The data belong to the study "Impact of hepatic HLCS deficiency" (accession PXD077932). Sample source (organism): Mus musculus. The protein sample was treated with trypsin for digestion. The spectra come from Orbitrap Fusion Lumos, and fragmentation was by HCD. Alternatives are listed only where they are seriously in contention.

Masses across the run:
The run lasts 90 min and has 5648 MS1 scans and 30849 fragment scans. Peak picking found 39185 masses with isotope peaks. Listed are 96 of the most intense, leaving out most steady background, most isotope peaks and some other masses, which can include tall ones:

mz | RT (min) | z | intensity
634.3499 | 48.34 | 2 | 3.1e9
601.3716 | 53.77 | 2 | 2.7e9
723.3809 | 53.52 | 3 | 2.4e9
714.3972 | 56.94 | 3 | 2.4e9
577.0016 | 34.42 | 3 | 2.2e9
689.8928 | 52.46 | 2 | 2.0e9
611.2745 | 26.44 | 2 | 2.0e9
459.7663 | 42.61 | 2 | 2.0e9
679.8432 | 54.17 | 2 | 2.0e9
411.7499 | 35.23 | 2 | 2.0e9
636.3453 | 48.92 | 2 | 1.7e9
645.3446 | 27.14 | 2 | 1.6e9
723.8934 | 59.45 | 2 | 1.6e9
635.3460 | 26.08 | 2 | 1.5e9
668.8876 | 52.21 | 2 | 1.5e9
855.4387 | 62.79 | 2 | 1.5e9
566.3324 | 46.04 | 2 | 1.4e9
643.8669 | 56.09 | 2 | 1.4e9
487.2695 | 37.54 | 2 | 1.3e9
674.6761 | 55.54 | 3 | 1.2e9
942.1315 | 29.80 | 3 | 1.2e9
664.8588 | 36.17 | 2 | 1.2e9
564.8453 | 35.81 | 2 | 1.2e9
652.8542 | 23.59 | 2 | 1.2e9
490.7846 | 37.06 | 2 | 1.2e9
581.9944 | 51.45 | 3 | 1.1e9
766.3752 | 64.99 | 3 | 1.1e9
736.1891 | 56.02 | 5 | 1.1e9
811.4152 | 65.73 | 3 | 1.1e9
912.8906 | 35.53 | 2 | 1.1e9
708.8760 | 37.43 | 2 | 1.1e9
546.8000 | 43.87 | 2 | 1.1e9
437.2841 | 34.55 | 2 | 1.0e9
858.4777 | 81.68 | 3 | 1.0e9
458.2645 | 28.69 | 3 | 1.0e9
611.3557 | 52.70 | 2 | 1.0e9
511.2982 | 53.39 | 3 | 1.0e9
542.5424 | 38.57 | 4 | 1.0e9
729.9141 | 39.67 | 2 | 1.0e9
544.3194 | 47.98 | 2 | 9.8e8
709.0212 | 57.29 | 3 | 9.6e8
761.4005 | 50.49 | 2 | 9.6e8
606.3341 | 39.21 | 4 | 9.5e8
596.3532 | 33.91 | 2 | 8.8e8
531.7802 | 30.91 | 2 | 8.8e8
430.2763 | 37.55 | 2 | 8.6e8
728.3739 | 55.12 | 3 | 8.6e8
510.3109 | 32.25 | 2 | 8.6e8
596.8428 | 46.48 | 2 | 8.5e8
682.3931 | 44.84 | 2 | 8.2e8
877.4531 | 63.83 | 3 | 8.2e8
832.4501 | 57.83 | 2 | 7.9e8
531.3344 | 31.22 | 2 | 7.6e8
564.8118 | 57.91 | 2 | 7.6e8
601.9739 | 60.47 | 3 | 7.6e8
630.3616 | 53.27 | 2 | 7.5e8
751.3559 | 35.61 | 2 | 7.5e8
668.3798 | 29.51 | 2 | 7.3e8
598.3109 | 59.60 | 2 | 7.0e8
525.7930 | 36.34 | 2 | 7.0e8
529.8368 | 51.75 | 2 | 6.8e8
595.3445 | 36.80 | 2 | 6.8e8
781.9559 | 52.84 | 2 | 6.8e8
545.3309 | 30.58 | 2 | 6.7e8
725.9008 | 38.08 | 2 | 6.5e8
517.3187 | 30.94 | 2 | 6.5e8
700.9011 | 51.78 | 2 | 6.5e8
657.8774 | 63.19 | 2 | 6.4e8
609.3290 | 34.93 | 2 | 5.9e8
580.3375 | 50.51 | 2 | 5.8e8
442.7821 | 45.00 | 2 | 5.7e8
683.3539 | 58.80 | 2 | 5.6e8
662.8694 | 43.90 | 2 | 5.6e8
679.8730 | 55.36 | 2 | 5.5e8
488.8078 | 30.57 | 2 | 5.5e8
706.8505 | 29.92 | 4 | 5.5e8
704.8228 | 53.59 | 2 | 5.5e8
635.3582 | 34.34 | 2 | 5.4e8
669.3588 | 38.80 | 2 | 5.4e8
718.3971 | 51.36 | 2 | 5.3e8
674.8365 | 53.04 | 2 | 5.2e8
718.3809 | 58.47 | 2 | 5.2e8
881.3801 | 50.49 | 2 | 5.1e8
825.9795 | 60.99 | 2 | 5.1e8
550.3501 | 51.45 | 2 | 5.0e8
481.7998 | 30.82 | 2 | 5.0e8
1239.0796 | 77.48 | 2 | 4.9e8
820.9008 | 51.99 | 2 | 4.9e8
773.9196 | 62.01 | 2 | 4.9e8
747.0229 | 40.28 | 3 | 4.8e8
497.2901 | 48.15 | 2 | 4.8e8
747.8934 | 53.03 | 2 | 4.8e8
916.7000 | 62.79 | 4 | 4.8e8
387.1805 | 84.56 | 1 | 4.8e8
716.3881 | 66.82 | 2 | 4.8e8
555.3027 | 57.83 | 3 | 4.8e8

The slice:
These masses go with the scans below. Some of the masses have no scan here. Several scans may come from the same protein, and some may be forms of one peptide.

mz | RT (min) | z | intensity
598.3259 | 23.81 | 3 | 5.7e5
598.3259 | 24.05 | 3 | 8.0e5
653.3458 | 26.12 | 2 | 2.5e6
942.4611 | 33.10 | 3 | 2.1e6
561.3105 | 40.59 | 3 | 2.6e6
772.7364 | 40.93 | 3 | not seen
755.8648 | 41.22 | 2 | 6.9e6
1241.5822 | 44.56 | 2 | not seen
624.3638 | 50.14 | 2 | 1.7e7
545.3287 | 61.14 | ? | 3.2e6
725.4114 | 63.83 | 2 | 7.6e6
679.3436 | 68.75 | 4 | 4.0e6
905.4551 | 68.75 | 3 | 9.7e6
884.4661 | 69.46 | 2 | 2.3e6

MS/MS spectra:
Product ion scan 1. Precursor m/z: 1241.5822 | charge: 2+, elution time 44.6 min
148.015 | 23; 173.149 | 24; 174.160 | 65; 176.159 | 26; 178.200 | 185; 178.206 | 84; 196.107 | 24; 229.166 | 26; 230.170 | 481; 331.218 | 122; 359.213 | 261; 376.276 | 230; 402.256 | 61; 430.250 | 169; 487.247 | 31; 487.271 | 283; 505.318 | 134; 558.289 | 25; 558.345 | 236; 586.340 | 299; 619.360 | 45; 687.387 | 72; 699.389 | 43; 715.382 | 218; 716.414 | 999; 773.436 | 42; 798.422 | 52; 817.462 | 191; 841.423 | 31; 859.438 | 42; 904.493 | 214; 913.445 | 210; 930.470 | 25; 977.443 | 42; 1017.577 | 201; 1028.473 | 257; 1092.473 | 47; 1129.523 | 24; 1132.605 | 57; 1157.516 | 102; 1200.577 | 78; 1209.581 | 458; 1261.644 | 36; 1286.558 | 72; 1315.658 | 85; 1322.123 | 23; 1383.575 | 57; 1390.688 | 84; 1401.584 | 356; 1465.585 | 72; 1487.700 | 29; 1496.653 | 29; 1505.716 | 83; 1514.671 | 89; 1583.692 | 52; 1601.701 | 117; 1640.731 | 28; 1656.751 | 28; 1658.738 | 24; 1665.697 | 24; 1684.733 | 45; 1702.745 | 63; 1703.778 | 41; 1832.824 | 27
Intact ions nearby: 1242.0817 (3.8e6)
Top candidate: (tmt)-EAGVEM(ox)DDEEDLSTPNEK(tmt)
Certainty: secure, 99%
Peak labels: whole tag (230.170), a1 (331.218), b1 (359.213), y1 (376.276), a2 (402.256), b2 (430.250), b3 (487.271), y2 (505.318), a4 (558.345), b4 (586.340), y3 (619.360), a5 (687.387), y4-NH3 (699.389), b5 (715.382), y4 (716.414), b6-CH4SO (798.422), y5 (817.462), y6 (904.493), b7-CH4SO (913.445), b7 (977.443), y7 (1017.577), b8-CH4SO (1028.473), b8 (1092.473), y8 (1132.605), b9-CH4SO (1157.516), precursor-CH4SO++ (1209.581), y9 (1261.644), b10-CH4SO (1286.558), y10 (1390.688), b11-CH4SO (1401.584), b11 (1465.585), y11-H2O (1487.700), y11 (1505.716), b12-CH4SO (1514.671), b13-CH4SO (1601.701), b13 (1665.697), b14-CH4SO (1702.745), y13-CH4SO (1703.778), y14-CH4SO (1832.824)

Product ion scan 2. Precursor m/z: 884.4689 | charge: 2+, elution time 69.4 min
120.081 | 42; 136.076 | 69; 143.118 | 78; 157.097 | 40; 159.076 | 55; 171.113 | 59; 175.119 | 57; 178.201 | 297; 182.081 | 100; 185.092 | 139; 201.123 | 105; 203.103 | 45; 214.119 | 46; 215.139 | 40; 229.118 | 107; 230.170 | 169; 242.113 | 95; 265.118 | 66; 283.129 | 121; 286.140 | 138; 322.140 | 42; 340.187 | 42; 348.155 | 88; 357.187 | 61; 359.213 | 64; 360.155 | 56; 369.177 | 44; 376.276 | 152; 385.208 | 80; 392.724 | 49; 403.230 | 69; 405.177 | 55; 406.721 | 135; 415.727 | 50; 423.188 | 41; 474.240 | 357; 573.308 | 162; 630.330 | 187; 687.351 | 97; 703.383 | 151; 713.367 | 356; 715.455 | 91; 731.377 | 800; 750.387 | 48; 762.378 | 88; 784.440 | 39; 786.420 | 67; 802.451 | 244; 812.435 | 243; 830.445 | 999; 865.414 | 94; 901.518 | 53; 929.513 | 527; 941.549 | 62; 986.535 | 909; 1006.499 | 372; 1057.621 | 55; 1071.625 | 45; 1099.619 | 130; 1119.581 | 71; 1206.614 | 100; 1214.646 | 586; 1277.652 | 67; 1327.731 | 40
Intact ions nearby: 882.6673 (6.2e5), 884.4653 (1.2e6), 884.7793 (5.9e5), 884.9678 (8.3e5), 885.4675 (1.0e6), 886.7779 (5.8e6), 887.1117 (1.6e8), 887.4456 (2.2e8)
Top candidate: (tmt)-EDVGTVVGIDLGTTY
Certainty: secure, 99%
Peak labels: Imm-Y (136.076), int(GI-CO) (143.118), int(VG) (157.097), int(GT) (159.076), int(GI) (171.113), y1 (182.081), int(TT-H2O) (185.092), int(TV) (201.123), int(TT) (203.103), int(ID) (229.118), whole tag (230.170), y2-H2O (265.118), y2 (283.129), int(GID) (286.140), b1 (359.213), int(VGID) (385.208), y4-H2O (423.188), b2 (474.240), b3 (573.308), b4 (630.330), a5 (703.383), b5-H2O (713.367), b5 (731.377), a6 (802.451), b6-H2O (812.435), b6 (830.445), a7 (901.518), b7 (929.513), b8 (986.535), a9 (1071.625), b9 (1099.619), b10 (1214.646), b11 (1327.731)

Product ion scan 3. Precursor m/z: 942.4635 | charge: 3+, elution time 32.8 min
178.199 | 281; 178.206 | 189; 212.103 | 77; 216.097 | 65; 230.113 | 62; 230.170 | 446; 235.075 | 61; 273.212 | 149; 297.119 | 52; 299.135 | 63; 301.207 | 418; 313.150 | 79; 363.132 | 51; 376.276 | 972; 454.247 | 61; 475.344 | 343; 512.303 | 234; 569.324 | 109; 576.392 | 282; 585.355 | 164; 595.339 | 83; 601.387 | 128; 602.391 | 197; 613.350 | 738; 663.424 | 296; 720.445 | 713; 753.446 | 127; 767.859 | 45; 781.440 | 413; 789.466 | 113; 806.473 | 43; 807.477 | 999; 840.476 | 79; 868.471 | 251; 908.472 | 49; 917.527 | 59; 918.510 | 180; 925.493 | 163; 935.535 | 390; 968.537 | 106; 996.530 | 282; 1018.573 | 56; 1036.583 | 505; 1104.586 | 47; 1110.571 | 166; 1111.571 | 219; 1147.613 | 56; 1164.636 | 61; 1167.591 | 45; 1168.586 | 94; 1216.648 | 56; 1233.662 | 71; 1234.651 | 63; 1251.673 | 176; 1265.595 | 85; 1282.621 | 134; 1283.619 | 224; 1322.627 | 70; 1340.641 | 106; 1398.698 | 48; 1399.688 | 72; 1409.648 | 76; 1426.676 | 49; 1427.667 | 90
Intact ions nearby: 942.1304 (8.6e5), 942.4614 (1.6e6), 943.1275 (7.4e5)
Top candidate: unidentified
Some peaks fit a peptide that may have been co-isolated: (tmt)-APNTPASGANGDGSM(ox)SQTQSGSTVK(tmt) (3+, m/z 942.13): y1 (376.276), y2 (475.344), b3 (512.303), y3 (576.392), b4 (613.350), y4 (663.424), y5 (720.445), b6 (781.440), y6 (807.477), b7 (868.471), b8 (925.493), y7 (935.535), b9 (996.530), y8 (1036.583), b10 (1110.571), y9 (1164.636), b11 (1167.591), y10 (1251.673), b12 (1282.621), b14 (1426.676)

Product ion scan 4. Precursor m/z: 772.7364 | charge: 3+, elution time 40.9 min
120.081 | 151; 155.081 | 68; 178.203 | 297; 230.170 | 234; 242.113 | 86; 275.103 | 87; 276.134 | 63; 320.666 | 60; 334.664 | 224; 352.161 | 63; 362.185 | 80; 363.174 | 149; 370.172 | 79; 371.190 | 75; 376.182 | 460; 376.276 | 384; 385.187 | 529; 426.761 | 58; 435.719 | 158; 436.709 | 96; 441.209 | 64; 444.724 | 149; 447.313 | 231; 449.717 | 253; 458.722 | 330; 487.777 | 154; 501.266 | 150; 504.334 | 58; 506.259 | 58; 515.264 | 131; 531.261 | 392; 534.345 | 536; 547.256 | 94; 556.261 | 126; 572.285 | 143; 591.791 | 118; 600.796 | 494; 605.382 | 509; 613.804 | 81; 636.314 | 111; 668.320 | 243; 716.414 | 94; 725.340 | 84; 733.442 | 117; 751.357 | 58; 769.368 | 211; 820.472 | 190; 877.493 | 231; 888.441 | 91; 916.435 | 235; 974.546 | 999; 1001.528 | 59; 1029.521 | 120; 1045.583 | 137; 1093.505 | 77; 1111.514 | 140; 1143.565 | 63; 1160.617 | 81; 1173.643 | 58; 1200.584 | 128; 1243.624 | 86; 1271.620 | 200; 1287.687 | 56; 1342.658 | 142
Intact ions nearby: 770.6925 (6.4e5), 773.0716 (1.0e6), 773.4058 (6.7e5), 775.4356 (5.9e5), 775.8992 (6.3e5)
Top candidate: (tmt)-EGDHTFINGAAPGSQASAK(tmt)
Certainty: secure, 99%
Peak labels: Imm-F (120.081), int(PG) (155.081), whole tag (230.170), int(PGS) (242.113), b4++ (334.664), int(PGSQ) (370.172), b5-H2O++ (376.182), y1 (376.276), b5++ (385.187), int(PGSQA) (441.209), y2 (447.313), b6-H2O++ (449.717), b6++ (458.722), y8++ (487.777), b7-H2O++ (506.259), b7++ (515.264), b3 (531.261), y3 (534.345), b8++ (572.285), b9-H2O++ (591.791), b9++ (600.796), y4 (605.382), b10++ (636.314), b4 (668.320), y5-NH3 (716.414), y5 (733.442), b5-H2O (751.357), b5 (769.368), y6 (820.472), y7 (877.493), a6 (888.441), b6 (916.435), y8 (974.546), a7 (1001.528), b7 (1029.521), y9 (1045.583), b8 (1143.565), y11 (1173.643), b9 (1200.584), a10 (1243.624), b10 (1271.620), y12 (1287.687), b11 (1342.658)

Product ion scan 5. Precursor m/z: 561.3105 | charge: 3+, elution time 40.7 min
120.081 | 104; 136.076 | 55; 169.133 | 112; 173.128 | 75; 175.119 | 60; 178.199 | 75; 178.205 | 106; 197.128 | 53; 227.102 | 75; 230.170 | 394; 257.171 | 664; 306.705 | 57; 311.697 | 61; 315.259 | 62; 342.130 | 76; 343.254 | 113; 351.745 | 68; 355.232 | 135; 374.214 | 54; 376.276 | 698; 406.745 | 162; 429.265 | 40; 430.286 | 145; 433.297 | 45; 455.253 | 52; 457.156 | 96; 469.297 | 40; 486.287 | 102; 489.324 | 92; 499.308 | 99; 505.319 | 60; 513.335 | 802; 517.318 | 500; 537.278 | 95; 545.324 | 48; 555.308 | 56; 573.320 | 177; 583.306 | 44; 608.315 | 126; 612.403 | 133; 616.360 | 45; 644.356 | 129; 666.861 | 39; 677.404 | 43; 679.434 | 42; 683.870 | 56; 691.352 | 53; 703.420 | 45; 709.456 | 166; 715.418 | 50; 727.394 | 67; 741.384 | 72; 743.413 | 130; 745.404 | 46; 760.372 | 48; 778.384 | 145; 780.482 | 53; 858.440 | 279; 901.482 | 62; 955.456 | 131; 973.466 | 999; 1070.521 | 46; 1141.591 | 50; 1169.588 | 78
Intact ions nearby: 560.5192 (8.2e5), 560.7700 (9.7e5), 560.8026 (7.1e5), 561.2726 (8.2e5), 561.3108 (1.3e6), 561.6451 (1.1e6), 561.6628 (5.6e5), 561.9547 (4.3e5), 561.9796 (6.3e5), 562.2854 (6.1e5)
Top candidate: (tmt)-LSSPEDDPVHK(tmt)
Certainty: secure, 99%
Peak labels: int(PV-CO) (169.133), int(PV) (197.128), int(PE) (227.102), whole tag (230.170), y2++ (257.171), y3++ (306.705), a1 (315.259), int(PED) (342.130), b1 (343.254), y4++ (355.232), y1 (376.276), b2 (430.286), int(PEDD) (457.156), a3 (489.324), b3-H2O (499.308), y2 (513.335), b3 (517.318), precursor-H2O+++ (555.308), y8++ (583.306), y3 (612.403), y4 (709.456), a5 (715.418), b5 (743.413), b6 (858.440), b7-H2O (955.456), b7 (973.466), b8 (1070.521), a9 (1141.591), b9 (1169.588)

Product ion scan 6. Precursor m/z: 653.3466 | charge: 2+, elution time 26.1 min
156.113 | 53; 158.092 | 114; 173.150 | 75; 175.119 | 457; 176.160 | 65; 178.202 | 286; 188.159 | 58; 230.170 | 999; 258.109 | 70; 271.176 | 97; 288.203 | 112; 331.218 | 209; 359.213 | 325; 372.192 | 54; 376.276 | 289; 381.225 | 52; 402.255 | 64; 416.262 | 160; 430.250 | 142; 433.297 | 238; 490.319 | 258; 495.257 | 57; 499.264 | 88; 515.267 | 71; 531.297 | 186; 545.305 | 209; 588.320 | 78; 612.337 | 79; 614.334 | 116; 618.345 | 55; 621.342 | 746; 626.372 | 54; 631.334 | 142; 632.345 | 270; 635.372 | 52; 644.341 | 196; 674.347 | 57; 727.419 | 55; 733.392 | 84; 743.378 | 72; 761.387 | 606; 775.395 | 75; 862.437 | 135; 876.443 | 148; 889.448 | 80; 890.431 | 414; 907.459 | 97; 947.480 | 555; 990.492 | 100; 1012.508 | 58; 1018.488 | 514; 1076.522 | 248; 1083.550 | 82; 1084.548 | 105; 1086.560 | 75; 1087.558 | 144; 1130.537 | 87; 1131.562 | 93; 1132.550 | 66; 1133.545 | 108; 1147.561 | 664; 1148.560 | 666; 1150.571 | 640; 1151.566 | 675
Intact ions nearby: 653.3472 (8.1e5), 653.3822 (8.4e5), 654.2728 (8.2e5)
Top candidate: (tmt)-EATEEQTLR
Certainty: uncertain, 60%
Also possible: anything else, uncertain, 40%
Peak labels: y1-NH3 (158.092), y1 (175.119), whole tag (230.170), y2-NH3 (271.176), y2 (288.203), a1 (331.218), b1 (359.213), a2 (402.255), b2 (430.250), b3 (531.297), precursor-H2O++ (644.341), y6 (775.395), y7 (876.443), y8 (947.480), a7 (990.492), b7 (1018.488)

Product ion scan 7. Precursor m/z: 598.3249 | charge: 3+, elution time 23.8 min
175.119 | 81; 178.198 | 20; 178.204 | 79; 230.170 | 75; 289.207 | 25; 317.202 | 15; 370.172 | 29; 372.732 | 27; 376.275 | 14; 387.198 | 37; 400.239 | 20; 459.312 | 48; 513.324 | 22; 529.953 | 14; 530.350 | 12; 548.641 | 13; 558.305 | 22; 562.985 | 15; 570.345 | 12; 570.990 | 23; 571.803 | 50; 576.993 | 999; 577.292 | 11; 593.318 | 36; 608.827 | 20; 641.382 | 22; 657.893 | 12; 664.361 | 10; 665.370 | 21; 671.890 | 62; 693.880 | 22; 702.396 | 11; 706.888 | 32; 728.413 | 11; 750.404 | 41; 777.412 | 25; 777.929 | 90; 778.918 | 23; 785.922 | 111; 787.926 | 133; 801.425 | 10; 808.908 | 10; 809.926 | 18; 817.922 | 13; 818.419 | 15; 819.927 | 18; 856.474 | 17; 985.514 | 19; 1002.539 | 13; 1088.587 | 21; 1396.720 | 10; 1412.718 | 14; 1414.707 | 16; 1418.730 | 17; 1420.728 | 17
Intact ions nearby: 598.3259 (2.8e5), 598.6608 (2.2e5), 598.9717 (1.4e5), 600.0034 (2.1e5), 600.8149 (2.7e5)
Top candidate: (tmt)-SM(ox)IQSQEK(tmt)PDR
Certainty: probable, 85%
Also possible: anything else, outside chance, 15%
Peak labels: y1 (175.119), whole tag (230.170), a1 (289.207), b1 (317.202), y3-NH3 (370.172), y4++ (372.732), y3 (387.198), b2-CH4SO (400.239), b3-CH4SO (513.324), precursor-CH4SO+++ (576.993), y8++ (608.827), b4-CH4SO (641.382), y9++ (665.370), b5-CH4SO (728.413), b10++ (809.926), y5-NH3 (856.474), b7-CH4SO (985.514), y7 (1088.587)

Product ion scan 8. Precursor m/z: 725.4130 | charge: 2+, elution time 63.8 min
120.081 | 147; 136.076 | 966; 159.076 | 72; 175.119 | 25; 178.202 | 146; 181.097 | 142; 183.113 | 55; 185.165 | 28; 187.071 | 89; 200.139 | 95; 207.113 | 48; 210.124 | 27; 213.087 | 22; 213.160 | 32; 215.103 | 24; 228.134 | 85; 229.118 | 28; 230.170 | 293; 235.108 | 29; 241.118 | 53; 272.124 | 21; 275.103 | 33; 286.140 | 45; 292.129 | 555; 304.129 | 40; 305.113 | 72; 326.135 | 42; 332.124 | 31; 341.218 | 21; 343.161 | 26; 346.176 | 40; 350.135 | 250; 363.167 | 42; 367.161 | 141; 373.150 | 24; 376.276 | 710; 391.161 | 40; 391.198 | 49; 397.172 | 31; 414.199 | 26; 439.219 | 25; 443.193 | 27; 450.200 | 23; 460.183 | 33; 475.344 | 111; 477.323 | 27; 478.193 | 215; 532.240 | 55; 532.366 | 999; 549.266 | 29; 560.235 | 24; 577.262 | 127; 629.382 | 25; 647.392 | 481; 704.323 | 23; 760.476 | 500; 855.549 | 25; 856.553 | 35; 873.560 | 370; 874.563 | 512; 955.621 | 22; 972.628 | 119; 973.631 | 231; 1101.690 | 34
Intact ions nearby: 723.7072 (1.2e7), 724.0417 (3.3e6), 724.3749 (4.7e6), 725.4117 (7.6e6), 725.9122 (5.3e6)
Top candidate: DAYQVILDGVK(tmt)
Certainty: secure, 99%
Peak labels: Imm-Y (136.076), a2 (159.076), int(VI-CO) (185.165), b2 (187.071), int(QV-CO) (200.139), int(AY-CO) (207.113), int(VI) (213.160), int(QV) (228.134), int(LD) (229.118), whole tag (230.170), int(AY) (235.108), int(DGV) (272.124), int(LDG) (286.140), int(YQ) (292.129), b3-H2O (332.124), int(QVI) (341.218), b3 (350.135), int(AYQ) (363.167), y1 (376.276), int(YQV) (391.198), a4 (450.200), b4-H2O (460.183), y2 (475.344), b4 (478.193), y3 (532.366), a5 (549.266), b5-NH3 (560.235), b5 (577.262), y4-H2O (629.382), y4 (647.392), y5 (760.476), y6-H2O (855.549), y6 (873.560), y7 (972.628)

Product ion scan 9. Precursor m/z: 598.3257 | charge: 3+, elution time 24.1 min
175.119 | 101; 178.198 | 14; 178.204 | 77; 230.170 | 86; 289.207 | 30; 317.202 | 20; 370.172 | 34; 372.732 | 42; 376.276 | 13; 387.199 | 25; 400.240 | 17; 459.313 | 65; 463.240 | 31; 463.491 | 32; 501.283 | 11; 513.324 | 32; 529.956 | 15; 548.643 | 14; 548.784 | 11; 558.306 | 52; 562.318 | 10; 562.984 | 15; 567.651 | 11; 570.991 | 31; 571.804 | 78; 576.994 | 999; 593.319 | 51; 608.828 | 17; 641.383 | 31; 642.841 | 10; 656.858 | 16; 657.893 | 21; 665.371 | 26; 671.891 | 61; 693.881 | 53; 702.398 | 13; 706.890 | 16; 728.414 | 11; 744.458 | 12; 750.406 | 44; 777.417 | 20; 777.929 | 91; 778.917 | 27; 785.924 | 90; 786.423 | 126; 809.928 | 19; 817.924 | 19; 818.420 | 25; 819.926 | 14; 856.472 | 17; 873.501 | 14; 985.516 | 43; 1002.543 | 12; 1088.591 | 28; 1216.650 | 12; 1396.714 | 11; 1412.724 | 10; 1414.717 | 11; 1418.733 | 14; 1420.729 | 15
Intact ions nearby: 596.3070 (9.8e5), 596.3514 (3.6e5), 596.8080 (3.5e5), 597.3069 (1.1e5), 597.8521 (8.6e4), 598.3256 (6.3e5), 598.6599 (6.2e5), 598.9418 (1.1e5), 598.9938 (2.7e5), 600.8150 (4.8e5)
Same precursor as scan 7 and at about the same time. Recurring here: that scan's b1, b10++, y1, y3, y4++, y7, y8++ and y9++.
Top candidate: (tmt)-SM(ox)IQSQEK(tmt)PDR
Certainty: probable, 90%
Peak labels: y1 (175.119), whole tag (230.170), a1 (289.207), b1 (317.202), y3-NH3 (370.172), y4++ (372.732), y3 (387.199), b2-CH4SO (400.240), y6++ (501.283), b3-CH4SO (513.324), precursor-CH4SO+++ (576.994), y8++ (608.828), b4-CH4SO (641.383), y9-NH3++ (656.858), y9++ (665.371), b5-CH4SO (728.414), y4 (744.458), b10++ (809.928), y5-NH3 (856.472), y5 (873.501), b7-CH4SO (985.516), y7 (1088.591), y8 (1216.650)

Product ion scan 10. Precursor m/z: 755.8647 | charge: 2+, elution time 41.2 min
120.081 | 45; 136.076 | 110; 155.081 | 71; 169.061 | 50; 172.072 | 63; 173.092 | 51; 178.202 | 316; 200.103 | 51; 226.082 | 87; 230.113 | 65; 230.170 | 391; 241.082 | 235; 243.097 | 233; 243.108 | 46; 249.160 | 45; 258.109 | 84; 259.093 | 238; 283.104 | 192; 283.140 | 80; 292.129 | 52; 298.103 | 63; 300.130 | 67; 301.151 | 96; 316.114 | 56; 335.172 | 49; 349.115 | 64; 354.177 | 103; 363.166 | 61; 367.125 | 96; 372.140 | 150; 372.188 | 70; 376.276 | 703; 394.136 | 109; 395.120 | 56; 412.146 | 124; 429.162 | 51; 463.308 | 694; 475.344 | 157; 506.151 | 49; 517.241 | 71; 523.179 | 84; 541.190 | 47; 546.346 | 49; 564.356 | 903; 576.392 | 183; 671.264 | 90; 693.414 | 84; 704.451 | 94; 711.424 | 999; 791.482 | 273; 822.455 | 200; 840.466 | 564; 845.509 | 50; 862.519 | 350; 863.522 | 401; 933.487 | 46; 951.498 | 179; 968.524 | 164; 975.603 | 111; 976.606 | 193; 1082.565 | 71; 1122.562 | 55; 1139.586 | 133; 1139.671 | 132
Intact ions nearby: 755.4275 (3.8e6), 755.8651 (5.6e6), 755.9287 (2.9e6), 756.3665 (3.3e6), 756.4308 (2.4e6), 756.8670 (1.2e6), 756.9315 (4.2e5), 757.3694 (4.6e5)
Top candidate: (ac)-AEEGNQEFTSK(tmt)
Certainty: secure, 99%
Peak labels: Imm-F (120.081), int(GN) (172.072), int(QE-CO) (230.113), whole tag (230.170), int(EE-H2O) (241.082), b2 (243.097), int(NQ) (243.108), int(QE) (258.109), int(EE) (259.093), int(EEG-H2O) (298.103), int(GNQ) (300.130), int(EEG) (316.114), b3 (372.140), y1 (376.276), b4 (429.162), y2 (463.308), y3-H2O (546.346), y3 (564.356), b6 (671.264), y4-H2O (693.414), y4 (711.424), y5-H2O (822.455), y5 (840.466), y6-NH3 (951.498), y6 (968.524), y7 (1082.565), y8-NH3 (1122.562), y8 (1139.586)

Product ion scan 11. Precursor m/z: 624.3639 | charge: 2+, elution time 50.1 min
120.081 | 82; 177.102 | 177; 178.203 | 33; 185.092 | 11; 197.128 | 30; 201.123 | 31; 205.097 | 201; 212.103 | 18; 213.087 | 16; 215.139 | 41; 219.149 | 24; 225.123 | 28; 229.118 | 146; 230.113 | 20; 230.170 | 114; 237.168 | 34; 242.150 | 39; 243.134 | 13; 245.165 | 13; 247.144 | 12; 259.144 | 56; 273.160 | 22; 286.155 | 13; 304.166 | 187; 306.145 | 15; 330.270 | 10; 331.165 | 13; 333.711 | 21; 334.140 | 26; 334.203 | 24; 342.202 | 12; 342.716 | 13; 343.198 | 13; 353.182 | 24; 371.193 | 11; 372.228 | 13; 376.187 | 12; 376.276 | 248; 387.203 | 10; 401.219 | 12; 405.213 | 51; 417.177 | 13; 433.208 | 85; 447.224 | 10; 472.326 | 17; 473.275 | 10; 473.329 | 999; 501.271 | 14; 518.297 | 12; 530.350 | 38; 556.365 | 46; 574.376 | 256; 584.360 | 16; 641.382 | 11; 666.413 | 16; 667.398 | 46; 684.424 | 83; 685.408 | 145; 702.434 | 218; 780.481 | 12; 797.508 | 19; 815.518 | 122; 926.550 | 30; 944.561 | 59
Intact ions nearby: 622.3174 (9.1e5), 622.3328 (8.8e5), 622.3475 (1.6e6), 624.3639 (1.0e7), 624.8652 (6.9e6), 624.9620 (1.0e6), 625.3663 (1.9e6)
Top candidate: GFVEIQTPK(tmt)
Certainty: secure, 99%
Peak labels: Imm-F (120.081), a2 (177.102), int(VE-CO) (201.123), b2 (205.097), int(QT-H2O) (212.103), int(EI-CO) (215.139), int(FV-CO) (219.149), int(EI-H2O) (225.123), int(VE) (229.118), int(QT) (230.113), whole tag (230.170), int(IQ) (242.150), int(EI) (243.134), int(FV) (247.144), b3-H2O (286.155), b3 (304.166), int(VEI) (342.202), y4-H2O++ (342.716), int(IQT) (343.198), int(EIQ-H2O) (353.182), int(EIQ) (371.193), int(FVE) (376.187), y1 (376.276), a4 (405.213), b4 (433.208), y2 (473.329), y3-H2O (556.365), y3 (574.376), y4-H2O (684.424), y4-NH3 (685.408), y4 (702.434), y5-H2O (797.508), y5 (815.518), y6-H2O (926.550), y6 (944.561)

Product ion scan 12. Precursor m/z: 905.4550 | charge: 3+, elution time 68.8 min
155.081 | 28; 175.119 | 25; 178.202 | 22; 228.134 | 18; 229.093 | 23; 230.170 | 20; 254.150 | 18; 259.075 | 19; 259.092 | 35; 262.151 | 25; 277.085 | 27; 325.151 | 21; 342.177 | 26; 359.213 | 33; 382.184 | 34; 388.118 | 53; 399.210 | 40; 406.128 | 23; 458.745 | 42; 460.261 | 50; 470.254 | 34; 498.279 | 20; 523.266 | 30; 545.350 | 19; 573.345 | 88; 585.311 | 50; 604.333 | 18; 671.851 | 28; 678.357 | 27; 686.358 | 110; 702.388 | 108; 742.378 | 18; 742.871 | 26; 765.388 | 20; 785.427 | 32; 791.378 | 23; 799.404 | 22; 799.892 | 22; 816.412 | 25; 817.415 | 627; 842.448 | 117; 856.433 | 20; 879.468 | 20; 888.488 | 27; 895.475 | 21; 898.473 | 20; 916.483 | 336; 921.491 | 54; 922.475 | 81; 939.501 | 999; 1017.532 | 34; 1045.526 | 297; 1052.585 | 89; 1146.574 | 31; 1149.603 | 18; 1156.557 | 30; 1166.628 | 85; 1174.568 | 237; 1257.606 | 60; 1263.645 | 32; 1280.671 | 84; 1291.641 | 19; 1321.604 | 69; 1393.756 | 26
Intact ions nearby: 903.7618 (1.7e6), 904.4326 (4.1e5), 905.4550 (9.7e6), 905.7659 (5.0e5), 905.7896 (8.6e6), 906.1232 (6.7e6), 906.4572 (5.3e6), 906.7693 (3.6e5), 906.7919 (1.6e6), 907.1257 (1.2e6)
Top candidate: (tmt)-ETIEDVEEM(ox)LNNLPGVTSVHSR
Certainty: secure, 99%
Peak labels: int(PG) (155.081), y1 (175.119), int(LN) (228.134), int(NN) (229.093), whole tag (230.170), int(PGV) (254.150), int(EM(ox)-H2O) (259.075), int(EE) (259.092), y2 (262.151), int(EM(ox)) (277.085), int(LNN) (342.177), b1 (359.213), y3-NH3 (382.184), int(EEM(ox)-H2O) (388.118), y3 (399.210), int(EEM(ox)) (406.128), b2 (460.261), y9++ (470.254), y4 (498.279), a3 (545.350), b3 (573.345), y5 (585.311), y6 (686.358), b4 (702.388), y7 (785.427), b5-H2O (799.404), b5 (817.415), y8 (842.448), a6 (888.488), b6-H2O (898.473), b6 (916.483), y9-H2O (921.491), y9-NH3 (922.475), y9 (939.501), a7 (1017.532), b7 (1045.526), y10 (1052.585), a8 (1146.574), y11-NH3 (1149.603), b8-H2O (1156.557), y11 (1166.628), b8 (1174.568), b9-CH4SO (1257.606), y12-NH3 (1263.645), y12 (1280.671), b9 (1321.604), y13 (1393.756)

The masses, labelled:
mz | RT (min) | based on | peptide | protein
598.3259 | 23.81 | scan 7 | (tmt)-SM(ox)IQSQEK(tmt)PDR | Dars1
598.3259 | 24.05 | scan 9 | (tmt)-SM(ox)IQSQEK(tmt)PDR | Dars1
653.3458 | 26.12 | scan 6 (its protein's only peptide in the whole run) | (tmt)-EATEEQTLR (uncertain) | Tbc1d30, if the peptide is right (rests on one peptide)
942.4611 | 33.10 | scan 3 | unknown | -
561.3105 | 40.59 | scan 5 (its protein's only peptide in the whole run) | (tmt)-LSSPEDDPVHK(tmt) | Dpp8 (rests on one peptide)
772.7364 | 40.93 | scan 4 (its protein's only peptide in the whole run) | (tmt)-EGDHTFINGAAPGSQASAK(tmt) | Zhx3 (rests on one peptide)
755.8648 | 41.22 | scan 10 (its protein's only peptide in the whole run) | (ac)-AEEGNQEFTSK(tmt) | Sfr1 (rests on one peptide)
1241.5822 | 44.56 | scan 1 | (tmt)-EAGVEM(ox)DDEEDLSTPNEK(tmt) | Dars1
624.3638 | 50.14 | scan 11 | GFVEIQTPK(tmt) | Dars1
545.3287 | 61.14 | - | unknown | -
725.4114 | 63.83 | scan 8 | DAYQVILDGVK(tmt) | Api5
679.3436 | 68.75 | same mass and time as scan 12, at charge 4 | (tmt)-ETIEDVEEM(ox)LNNLPGVTSVHSR | Psmd13
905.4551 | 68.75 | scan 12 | (tmt)-ETIEDVEEM(ox)LNNLPGVTSVHSR | Psmd13
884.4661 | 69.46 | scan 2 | (tmt)-EDVGTVVGIDLGTTY | Hspa5

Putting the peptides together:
- Scans 1, 7, 9 and 11: 3 peptides of Aspartate--tRNA ligase, cytoplasmic (Dars1, Q922B2). These scans cover residues 33-43, 214-222 and 357-374 of its 501 residues.